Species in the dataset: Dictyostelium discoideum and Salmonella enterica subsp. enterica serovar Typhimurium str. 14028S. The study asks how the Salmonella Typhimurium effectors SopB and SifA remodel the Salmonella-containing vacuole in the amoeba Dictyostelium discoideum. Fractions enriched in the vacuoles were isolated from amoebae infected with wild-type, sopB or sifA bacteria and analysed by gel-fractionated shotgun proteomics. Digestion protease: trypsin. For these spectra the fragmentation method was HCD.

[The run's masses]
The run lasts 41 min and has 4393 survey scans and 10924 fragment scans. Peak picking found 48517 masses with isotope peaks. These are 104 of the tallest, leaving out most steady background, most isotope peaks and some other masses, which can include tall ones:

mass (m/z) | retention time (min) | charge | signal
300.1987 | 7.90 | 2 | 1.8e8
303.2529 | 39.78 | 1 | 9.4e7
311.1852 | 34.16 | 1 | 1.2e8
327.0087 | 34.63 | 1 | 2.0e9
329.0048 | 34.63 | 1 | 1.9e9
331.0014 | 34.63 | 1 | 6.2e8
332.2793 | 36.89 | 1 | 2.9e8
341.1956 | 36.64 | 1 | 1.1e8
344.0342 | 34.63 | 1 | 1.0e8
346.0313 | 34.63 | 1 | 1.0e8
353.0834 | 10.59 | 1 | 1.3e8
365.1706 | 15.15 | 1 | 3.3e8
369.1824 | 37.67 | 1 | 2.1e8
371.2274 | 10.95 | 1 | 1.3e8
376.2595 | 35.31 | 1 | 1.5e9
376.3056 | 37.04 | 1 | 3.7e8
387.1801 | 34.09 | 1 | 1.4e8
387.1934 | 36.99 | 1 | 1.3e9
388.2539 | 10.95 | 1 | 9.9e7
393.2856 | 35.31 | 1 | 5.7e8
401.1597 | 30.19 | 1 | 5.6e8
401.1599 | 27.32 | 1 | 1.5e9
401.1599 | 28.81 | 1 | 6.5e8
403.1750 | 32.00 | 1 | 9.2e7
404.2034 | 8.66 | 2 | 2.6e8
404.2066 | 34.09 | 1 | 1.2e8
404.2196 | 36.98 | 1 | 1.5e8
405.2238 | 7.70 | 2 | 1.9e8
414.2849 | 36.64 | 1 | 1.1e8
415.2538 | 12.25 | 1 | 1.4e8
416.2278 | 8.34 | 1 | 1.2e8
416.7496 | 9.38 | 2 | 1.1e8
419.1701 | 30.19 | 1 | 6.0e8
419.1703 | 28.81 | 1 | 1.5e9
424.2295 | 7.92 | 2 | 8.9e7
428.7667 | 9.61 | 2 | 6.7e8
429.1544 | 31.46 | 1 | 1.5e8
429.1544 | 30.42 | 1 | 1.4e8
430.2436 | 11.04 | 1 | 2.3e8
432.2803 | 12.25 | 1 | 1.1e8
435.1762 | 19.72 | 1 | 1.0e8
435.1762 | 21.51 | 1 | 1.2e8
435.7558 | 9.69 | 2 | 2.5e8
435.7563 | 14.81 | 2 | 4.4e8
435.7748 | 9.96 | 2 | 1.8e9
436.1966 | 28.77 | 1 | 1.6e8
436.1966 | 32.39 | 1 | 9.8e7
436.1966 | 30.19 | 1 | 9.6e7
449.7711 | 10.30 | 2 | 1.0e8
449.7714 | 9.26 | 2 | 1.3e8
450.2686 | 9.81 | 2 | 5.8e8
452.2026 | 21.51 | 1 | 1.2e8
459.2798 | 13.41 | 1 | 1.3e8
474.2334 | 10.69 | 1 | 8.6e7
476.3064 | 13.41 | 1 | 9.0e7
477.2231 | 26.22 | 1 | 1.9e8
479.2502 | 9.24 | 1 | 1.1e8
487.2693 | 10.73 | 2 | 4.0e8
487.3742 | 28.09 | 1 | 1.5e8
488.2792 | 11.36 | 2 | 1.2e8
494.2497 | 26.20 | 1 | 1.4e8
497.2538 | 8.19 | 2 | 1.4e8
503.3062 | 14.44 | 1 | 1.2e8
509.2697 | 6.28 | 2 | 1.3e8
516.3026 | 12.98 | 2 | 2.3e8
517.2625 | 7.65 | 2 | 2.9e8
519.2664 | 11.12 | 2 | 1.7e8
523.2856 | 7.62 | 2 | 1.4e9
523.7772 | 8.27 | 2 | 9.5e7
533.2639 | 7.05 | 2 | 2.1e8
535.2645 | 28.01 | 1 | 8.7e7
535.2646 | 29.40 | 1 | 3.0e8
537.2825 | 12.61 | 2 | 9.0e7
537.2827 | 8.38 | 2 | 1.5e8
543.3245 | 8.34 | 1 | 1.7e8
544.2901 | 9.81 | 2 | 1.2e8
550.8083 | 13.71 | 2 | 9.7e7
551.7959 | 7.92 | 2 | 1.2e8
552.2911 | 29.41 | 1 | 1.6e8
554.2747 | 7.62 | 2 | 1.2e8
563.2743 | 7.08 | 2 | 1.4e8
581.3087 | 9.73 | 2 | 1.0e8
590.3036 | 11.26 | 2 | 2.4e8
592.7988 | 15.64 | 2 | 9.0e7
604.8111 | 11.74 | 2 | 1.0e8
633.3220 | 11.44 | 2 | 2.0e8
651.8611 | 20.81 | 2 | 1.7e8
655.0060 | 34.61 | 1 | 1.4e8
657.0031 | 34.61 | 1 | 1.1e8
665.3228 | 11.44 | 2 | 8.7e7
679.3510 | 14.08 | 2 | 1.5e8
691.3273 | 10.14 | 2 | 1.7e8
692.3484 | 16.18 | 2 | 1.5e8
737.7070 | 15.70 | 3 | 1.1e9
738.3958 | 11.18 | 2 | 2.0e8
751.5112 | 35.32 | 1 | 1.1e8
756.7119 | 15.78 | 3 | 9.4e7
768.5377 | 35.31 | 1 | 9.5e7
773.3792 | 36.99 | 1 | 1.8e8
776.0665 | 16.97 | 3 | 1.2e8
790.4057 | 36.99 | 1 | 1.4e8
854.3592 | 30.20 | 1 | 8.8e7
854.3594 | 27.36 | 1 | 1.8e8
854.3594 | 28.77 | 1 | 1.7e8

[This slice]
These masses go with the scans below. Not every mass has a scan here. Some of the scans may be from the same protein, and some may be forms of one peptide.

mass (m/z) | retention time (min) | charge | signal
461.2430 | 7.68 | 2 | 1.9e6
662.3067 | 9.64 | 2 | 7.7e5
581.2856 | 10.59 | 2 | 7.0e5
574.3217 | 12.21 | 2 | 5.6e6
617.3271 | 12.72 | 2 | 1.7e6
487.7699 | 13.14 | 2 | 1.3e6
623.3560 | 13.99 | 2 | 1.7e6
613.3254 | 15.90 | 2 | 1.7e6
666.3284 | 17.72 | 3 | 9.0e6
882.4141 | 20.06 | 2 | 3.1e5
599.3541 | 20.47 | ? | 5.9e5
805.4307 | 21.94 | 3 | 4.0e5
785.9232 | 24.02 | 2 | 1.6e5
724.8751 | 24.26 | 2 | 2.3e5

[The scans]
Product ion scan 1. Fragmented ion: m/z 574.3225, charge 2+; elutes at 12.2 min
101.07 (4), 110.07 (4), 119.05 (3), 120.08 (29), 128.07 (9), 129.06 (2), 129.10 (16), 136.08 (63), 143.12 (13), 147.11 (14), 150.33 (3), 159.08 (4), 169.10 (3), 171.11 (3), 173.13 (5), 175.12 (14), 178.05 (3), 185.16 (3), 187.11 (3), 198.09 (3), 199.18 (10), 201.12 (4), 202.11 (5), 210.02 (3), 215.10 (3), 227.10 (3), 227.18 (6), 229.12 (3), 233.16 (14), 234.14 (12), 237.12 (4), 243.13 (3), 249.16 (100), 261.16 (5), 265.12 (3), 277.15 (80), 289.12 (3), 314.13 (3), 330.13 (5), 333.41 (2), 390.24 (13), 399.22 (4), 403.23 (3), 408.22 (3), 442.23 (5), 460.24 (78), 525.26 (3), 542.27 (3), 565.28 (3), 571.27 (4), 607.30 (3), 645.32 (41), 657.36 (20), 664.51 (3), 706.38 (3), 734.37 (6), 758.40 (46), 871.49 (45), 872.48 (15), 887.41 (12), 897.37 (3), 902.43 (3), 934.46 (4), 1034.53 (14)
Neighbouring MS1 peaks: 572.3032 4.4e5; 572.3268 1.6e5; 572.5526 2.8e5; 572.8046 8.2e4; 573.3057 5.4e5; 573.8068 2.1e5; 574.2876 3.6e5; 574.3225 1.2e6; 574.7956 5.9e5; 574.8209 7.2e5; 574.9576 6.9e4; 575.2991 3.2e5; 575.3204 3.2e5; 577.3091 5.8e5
Best hit: IYILGQPESK 99%
Source protein: Uncharacterized protein (DDB_G0289621, Q54H87)
Peak annotations: a2 (249.16) | b2 (277.15) | y4 (460.24) | imm(Y) (136.08) | y7 (758.40) | y8 (871.49) | y6 (645.32) | y1-H2O (129.10) | y1 (147.11) | b3 (390.24) | internal LG-CO (143.12) | y2 (234.14) | internal IL-CO (199.18) | internal IL (227.18) | y4-H2O (442.23) | imm(Q) (101.07) | y5-NH3 (571.27) | internal PE (227.10) | internal PES (314.13) | internal LG (171.11)

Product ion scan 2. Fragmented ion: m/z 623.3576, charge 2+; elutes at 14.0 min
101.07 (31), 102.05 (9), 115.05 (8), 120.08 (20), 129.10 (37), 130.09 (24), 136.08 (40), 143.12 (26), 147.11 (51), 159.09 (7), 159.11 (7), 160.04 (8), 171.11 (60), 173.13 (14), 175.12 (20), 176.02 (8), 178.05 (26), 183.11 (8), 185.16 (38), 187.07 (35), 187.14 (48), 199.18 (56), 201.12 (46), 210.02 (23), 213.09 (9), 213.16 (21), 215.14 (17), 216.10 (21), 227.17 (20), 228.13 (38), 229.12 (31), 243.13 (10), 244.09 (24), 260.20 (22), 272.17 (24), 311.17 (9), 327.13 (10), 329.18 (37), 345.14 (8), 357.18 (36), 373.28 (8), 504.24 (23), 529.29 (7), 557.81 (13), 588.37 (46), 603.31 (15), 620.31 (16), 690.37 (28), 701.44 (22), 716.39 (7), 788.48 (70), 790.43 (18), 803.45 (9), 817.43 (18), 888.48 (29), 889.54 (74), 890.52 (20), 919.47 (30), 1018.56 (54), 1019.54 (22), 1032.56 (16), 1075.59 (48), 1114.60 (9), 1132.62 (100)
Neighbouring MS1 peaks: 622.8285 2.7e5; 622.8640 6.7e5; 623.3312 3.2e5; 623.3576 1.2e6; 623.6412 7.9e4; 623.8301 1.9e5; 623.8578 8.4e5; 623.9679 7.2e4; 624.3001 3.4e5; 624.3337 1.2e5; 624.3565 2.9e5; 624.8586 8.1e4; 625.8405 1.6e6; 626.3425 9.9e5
Best hit: IGGETSLSQIIK 99%
Source protein: P-type ATPase (atp7a, Q54Q77)
Peak annotations: y11 (1132.62) | y8 (889.54) | y7 (788.48) | b2 (171.11) | y1 (147.11) | y10 (1075.59) | y5 (588.37) | b3 (228.13) | a4 (329.18) | y1-H2O (129.10) | b4 (357.18) | imm(Q) (101.07) | a2 (143.12) | internal GGE (244.09) | y1-NH3 (130.09) | y6 (701.44) | y2 (260.20) | y11-H2O++ (557.81) | imm(E) (102.05) | y11-H2O (1114.60) | internal GGET (345.14) | y3 (373.28) | y10-H2O++ (529.29)

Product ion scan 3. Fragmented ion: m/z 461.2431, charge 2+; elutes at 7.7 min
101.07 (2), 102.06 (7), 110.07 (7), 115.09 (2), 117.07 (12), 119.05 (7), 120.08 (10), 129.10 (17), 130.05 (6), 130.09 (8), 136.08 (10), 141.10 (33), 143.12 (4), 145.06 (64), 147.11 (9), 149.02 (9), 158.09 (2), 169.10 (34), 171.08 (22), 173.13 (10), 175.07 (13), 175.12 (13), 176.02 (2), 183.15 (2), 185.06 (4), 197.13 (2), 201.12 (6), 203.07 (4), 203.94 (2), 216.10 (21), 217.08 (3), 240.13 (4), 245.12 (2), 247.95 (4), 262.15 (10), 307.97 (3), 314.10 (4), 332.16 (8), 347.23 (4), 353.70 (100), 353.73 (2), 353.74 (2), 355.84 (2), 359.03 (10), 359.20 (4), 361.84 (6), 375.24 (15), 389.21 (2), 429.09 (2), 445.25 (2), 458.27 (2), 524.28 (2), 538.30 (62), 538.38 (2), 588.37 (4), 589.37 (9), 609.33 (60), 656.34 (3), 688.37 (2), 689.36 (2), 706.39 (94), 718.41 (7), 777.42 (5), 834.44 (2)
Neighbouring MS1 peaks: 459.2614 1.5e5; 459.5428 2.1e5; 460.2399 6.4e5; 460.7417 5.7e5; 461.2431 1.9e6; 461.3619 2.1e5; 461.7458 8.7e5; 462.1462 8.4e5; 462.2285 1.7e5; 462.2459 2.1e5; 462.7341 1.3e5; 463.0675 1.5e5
Best hit: SGAPAYLSR 99%
Source protein: Lysosome membrane protein 2-B (lmpB, Q9BKJ9)
Peak annotations: y6++ (353.70) | y6 (706.39) | b2 (145.06) | y4 (538.30) | y5 (609.33) | internal AP (169.10) | internal AP-CO (141.10) | b3 (216.10) | y3 (375.24) | y1 (175.12) | a2 (117.07) | internal LS-CO (173.13) | y2 (262.15) | imm(Y) (136.08) | internal PAY (332.16) | internal LS (201.12) | y7 (777.42) | internal APA (240.13) | y6-H2O (688.37) | internal PAYL (445.25) | y2-NH3 (245.12) | y1-NH3 (158.09) | y7++ (389.21) | y8 (834.44) | y6-NH3 (689.36)

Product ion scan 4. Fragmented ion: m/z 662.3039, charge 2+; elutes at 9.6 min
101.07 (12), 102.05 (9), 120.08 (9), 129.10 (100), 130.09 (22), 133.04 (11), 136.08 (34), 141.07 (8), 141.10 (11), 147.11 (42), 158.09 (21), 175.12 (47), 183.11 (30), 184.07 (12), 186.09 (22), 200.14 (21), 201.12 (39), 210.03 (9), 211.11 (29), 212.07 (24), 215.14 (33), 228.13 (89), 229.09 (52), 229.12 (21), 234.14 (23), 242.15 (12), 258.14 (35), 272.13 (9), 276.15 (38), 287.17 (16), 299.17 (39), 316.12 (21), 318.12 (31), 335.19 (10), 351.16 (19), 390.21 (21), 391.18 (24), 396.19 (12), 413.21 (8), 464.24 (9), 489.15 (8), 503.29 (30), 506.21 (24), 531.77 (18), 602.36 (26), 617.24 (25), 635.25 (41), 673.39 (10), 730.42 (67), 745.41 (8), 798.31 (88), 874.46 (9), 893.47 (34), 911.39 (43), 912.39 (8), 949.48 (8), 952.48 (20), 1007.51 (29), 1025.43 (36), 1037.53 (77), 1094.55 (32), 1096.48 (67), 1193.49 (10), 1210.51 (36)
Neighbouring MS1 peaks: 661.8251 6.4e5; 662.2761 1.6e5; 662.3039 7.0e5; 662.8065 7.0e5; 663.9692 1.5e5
Best hit: INANLYEDDEK 99%
Source protein: Lysosome membrane protein 2-B (lmpB, Q9BKJ9)
Peak annotations: y1-H2O (129.10) | b2 (228.13) | y6 (798.31) | y9 (1096.48) | y7 (911.39) | y1 (147.11) | y5 (635.25) | b3 (299.17) | y2 (276.15) | y8 (1025.43) | y10 (1210.51) | y2-H2O (258.14) | imm(Y) (136.08) | b2-NH3 (211.11) | y5-H2O (617.24) | y4 (506.21) | y3 (391.18) | y1-NH3 (130.09) | internal NA (186.09) | a2 (200.14) | internal NA-CO (158.09) | b4-NH3 (396.19) | y10-NH3 (1193.49) | imm(E) (102.05) | internal EDDE (489.15) | b4 (413.21)

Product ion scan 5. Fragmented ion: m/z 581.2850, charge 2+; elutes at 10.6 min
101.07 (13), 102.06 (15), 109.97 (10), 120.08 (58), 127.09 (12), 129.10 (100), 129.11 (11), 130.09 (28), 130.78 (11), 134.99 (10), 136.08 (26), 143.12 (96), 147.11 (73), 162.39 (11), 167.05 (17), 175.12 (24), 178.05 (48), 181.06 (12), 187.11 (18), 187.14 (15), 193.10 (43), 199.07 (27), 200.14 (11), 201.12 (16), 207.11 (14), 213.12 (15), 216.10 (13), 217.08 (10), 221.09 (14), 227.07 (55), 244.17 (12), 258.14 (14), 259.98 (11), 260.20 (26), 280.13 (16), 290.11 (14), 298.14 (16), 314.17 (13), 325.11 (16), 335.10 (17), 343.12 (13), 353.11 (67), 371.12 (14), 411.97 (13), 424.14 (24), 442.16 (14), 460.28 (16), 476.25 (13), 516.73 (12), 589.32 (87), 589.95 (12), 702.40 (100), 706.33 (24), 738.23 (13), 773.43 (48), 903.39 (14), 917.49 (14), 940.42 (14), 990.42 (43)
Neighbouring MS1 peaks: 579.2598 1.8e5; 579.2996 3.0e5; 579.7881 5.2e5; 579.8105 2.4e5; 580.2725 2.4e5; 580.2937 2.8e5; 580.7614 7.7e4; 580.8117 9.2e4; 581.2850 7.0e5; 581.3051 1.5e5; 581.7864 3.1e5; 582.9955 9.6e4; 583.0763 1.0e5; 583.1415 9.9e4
Best hit: EDGSAIEAEIK 99%
Source protein: Heat shock 70 kDa protein, mitochondrial (mhsp70, Q8I0H7)
Peak annotations: y6 (702.40) | y1-H2O (129.10) | y5 (589.32) | y1 (147.11) | b2-H2O (227.07) | y7 (773.43) | y1-NH3 (130.09) | y2 (260.20) | y4 (460.28) | a1 (102.06) | y9 (917.49) | b4-H2O (371.12) | b5-H2O (442.16) | internal GSA (216.10) | internal AIE (314.17) | a2 (217.08)

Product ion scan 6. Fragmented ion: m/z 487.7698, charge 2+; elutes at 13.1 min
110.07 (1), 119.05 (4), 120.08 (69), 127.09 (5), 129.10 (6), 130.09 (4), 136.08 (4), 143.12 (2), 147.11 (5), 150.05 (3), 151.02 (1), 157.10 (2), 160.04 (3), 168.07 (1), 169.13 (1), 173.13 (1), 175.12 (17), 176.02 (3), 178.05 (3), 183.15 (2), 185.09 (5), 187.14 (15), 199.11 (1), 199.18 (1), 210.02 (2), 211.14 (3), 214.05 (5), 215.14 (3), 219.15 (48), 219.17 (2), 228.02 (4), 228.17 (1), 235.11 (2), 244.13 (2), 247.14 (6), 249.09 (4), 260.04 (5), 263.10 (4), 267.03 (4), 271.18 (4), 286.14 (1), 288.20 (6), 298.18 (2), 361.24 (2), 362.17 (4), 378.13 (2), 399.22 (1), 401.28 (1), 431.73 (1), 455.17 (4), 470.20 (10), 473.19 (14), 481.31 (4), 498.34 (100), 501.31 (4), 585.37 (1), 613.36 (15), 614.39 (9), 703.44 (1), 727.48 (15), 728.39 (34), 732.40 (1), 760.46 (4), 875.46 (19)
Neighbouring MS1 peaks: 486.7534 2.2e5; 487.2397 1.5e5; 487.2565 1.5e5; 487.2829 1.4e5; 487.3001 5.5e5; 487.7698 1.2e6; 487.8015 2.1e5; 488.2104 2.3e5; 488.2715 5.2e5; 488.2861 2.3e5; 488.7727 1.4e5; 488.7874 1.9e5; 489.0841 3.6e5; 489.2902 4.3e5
Best hit: VFDDPIIR 50% or VFDDPLIR 50%
Source protein: Phosphatidic acid phosphatase type 2/haloperoxidase domain-containing protein (DDB_G0281069, Q54UH9)
Peak annotations (top candidate): y4 (498.34) | imm(F) (120.08) | a2 (219.15) | y6 (728.39) | y7 (875.46) | y1 (175.12) | y5 (613.36) | b2 (247.14) | y2 (288.20) | internal FD (263.10) | y2-NH3 (271.18) | b3 (362.17) | y4-NH3 (481.31) | internal PI (211.14) | internal PI-CO (183.15) | internal FD-CO (235.11) | internal FDD (378.13) | y3 (401.28)

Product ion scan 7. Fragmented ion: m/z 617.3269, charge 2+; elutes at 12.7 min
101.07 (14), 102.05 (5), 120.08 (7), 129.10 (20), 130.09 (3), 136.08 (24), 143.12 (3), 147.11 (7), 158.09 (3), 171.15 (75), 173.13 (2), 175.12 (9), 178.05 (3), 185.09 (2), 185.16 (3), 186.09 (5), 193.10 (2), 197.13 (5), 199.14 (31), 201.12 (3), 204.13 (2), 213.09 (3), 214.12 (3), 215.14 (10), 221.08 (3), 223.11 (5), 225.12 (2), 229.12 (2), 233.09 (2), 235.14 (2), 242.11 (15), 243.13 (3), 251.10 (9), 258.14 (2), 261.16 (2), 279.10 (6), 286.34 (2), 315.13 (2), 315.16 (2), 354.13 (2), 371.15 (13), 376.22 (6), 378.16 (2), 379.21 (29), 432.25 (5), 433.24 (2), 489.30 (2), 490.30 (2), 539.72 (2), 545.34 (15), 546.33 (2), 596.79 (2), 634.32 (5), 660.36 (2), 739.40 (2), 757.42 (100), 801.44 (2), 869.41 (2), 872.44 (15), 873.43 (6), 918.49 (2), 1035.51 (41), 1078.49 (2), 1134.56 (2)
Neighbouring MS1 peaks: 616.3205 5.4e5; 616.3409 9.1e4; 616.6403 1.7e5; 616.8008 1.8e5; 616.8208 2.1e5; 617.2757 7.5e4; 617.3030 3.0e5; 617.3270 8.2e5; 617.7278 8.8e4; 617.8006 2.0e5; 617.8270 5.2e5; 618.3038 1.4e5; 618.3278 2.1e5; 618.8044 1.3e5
Best hit: VVYDPDLTGVR 99%
Source protein: P-type ATPase (atp7a, Q54Q77)
Peak annotations: y7 (757.42) | a2 (171.15) | y9 (1035.51) | b2 (199.14) | y7++ (379.21) | imm(Y) (136.08) | y5 (545.34) | y8 (872.44) | internal LT (215.14) | y1 (175.12) | internal YD-CO (251.10) | internal YD (279.10) | y4 (432.25) | internal LT-H2O (197.13) | internal DP (213.09) | internal DL-CO (201.12) | y1-NH3 (158.09) | internal VYD (378.16) | internal DL (229.12) | y6 (660.36) | internal TGV (258.14) | y7-H2O (739.40) | internal DP-CO (185.09)

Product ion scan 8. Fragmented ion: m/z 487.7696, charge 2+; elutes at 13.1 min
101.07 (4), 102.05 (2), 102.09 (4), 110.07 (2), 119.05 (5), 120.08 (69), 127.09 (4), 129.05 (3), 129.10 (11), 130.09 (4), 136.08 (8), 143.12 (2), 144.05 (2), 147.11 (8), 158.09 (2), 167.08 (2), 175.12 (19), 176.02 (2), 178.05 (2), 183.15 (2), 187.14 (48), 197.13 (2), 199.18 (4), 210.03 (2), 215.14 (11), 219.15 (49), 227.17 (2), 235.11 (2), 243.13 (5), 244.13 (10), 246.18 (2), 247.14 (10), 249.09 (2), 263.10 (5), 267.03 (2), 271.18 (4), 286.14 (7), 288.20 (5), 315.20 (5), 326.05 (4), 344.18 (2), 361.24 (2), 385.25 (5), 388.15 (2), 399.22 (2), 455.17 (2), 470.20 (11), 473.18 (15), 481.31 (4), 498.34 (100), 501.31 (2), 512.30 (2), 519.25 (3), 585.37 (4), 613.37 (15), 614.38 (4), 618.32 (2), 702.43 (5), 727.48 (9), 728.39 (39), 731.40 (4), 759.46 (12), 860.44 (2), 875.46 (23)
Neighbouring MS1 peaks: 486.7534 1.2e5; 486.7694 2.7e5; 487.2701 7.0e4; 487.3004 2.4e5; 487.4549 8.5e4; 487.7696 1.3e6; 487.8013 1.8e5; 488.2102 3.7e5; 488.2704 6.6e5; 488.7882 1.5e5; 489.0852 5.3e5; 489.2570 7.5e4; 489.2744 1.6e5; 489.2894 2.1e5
Best hit: VFDDPIIR 50% or VFDDPLIR 50%
Source protein: Phosphatidic acid phosphatase type 2/haloperoxidase domain-containing protein (DDB_G0281069, Q54UH9)
Peak annotations (top candidate): y4 (498.34) | imm(F) (120.08) | a2 (219.15) | y6 (728.39) | y7 (875.46) | y1 (175.12) | y5 (613.37) | b2 (247.14) | internal FD (263.10) | y2 (288.20) | internal II-CO (199.18) | y2-NH3 (271.18) | y4-NH3 (481.31) | internal FD-CO (235.11) | y1-NH3 (158.09) | internal II (227.17)

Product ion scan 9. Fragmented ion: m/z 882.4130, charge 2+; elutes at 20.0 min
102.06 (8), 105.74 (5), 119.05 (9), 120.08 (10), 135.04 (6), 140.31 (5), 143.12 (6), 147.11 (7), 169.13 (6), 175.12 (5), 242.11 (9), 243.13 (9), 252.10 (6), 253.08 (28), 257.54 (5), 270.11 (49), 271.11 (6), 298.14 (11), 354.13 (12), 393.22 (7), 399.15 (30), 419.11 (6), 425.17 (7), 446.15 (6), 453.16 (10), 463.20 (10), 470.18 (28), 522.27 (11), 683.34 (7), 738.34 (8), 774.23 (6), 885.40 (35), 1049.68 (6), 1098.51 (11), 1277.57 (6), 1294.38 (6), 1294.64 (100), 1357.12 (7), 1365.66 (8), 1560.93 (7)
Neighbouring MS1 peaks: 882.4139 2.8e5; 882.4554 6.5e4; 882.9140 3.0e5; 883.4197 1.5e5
Best hit: D(+57.02)PEAPVNVFTDEFAR 55% or (+57.02)-DPEAPVNVFTDEFAR 20%
Source protein: Lysosome membrane protein 2-B (lmpB, Q9BKJ9), if the peptide is right
Peak annotations (top candidate): y11 (1294.64) | b2 (270.11) | y7 (885.40) | b3 (399.15) | b4 (470.18) | y9 (1098.51) | y4 (522.27) | internal PEA (298.14) | imm(F) (120.08) | a2 (242.11) | imm(E) (102.06) | y6 (738.34) | y12 (1365.66) | y12++ (683.34) | y3 (393.22) | b2-H2O (252.10) | y1 (175.12)

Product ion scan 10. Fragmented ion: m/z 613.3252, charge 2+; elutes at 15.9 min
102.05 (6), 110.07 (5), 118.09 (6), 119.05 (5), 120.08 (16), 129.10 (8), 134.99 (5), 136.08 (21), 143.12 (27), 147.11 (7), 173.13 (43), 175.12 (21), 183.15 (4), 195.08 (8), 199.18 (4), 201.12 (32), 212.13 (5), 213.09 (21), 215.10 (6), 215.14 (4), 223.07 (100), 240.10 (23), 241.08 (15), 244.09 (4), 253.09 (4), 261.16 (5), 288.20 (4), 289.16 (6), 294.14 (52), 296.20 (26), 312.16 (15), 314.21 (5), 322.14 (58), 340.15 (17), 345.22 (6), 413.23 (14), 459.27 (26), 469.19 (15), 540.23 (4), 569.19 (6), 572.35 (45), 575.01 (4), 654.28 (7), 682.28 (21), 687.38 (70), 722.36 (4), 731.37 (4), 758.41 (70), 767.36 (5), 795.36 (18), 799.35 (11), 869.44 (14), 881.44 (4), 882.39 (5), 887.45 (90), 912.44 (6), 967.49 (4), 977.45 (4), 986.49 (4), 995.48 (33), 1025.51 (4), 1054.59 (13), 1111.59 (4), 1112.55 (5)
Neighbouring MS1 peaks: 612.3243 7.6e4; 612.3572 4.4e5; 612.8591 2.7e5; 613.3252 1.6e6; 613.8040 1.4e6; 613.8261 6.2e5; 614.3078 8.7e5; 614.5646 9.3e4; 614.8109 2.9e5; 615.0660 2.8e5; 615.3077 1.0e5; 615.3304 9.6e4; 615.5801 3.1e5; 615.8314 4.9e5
Best hit: LSLLSDHDNIV 90%
Source protein: P-type ATPase (atp7a, Q54Q77)
Peak annotations: a2 (173.13) | b9 (995.48) | b2 (201.12) | b3-H2O (296.20) | y7 (799.35) | y8 (912.44) | y1 (118.09) | b3 (314.21) | y10 (1112.55) | imm(H) (110.07) | y9 (1025.51) | b8 (881.44)

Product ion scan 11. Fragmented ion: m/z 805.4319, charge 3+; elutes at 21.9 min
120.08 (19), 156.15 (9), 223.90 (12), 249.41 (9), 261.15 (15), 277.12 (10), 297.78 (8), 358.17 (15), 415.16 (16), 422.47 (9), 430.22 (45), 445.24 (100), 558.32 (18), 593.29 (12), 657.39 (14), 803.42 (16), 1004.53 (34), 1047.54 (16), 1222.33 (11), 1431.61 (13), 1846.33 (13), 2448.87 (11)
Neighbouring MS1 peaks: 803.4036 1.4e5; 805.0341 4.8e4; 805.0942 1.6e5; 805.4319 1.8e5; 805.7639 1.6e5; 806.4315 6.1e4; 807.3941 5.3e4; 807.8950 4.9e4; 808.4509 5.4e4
Best hit: TANAIAQQVGIDQVFAEVLPSNK with an M+1 precursor 90%
Source protein: P-type ATPase (atp7a, Q54Q77)
Peak annotations: y4 (445.24) | y9 (1004.53) | imm(F) (120.08) | y5 (558.32) | y2 (261.15) | b4 (358.17) | y6 (657.39)

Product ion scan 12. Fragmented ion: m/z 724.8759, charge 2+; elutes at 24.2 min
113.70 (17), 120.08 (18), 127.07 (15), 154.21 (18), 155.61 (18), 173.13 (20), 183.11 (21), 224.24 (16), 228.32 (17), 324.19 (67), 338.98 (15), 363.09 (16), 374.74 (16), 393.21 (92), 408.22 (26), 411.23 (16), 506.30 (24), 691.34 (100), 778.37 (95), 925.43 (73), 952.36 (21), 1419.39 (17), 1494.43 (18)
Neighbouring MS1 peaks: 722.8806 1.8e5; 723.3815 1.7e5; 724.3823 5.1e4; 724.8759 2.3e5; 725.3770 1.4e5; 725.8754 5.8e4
Best hit: (-17.03)-QVLSLFSPGEFGGK 90%
Source protein: Myosin-J heavy chain (myoJ, P54697)
Peak annotations: y7 (691.34) | y8 (778.37) | b4-H2O (393.21) | y9 (925.43) | b3 (324.19) | y4 (408.22) | b5-H2O (506.30) | a2 (183.11) | imm(F) (120.08) | b4 (411.23)

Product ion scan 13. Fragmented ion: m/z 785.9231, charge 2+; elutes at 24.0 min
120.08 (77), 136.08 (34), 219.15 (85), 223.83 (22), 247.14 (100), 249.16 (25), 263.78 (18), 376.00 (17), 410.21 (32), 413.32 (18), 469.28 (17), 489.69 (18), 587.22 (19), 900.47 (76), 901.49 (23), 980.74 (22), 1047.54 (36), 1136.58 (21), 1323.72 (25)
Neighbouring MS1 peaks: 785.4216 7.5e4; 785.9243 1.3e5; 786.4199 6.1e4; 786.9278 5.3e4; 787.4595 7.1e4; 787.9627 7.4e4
Best hit: FVYLFPVWLEEK with an M+1 precursor 75%
Source protein: Phosphatidic acid phosphatase type 2/haloperoxidase domain-containing protein (DDB_G0281069, Q54UH9), if the peptide is right
Peak annotations: b2 (247.14) | a2 (219.15) | imm(F) (120.08) | y7 (900.47) | y8 (1047.54) | imm(Y) (136.08) | b3 (410.21) | y10 (1323.72)

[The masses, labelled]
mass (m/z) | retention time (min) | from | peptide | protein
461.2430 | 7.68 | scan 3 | SGAPAYLSR | lmpB
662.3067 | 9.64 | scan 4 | INANLYEDDEK | lmpB
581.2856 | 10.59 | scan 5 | EDGSAIEAEIK | mhsp70
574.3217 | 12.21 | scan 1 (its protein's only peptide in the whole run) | IYILGQPESK | Uncharacterized protein (Q54H87) (rests on one peptide)
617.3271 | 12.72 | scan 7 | VVYDPDLTGVR | atp7a
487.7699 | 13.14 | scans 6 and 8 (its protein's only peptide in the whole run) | VFDDPIIR (I or L uncertain) | Phosphatidic acid phosphatase type 2/haloperoxidase domain-containing protein (Q54UH9) (rests on one peptide)
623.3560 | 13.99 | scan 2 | IGGETSLSQIIK | atp7a
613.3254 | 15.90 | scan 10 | LSLLSDHDNIV | atp7a
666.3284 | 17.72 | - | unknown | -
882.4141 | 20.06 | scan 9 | D(+57.02)PEAPVNVFTDEFAR (uncertain) | lmpB, if the peptide is right
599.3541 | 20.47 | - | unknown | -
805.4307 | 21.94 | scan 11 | TANAIAQQVGIDQVFAEVLPSNK with an M+1 precursor | atp7a
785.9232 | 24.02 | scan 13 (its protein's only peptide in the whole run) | FVYLFPVWLEEK with an M+1 precursor (uncertain) | Phosphatidic acid phosphatase type 2/haloperoxidase domain-containing protein (Q54UH9), if the peptide is right (rests on one peptide)
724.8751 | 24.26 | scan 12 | (-17.03)-QVLSLFSPGEFGGK | myoJ

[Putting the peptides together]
- Scans 2, 7, 10 and 11: 4 peptides of P-type ATPase (atp7a, Q54Q77). These scans cover residues 143-153, 441-452, 774-796 and 975-985 of its 985 residues.
- Scans 3 and 4: 2 peptides of Lysosome membrane protein 2-B (lmpB, Q9BKJ9). These scans cover residues 106-116 and 613-621 of its 755 residues. Scan 9 may belong here too.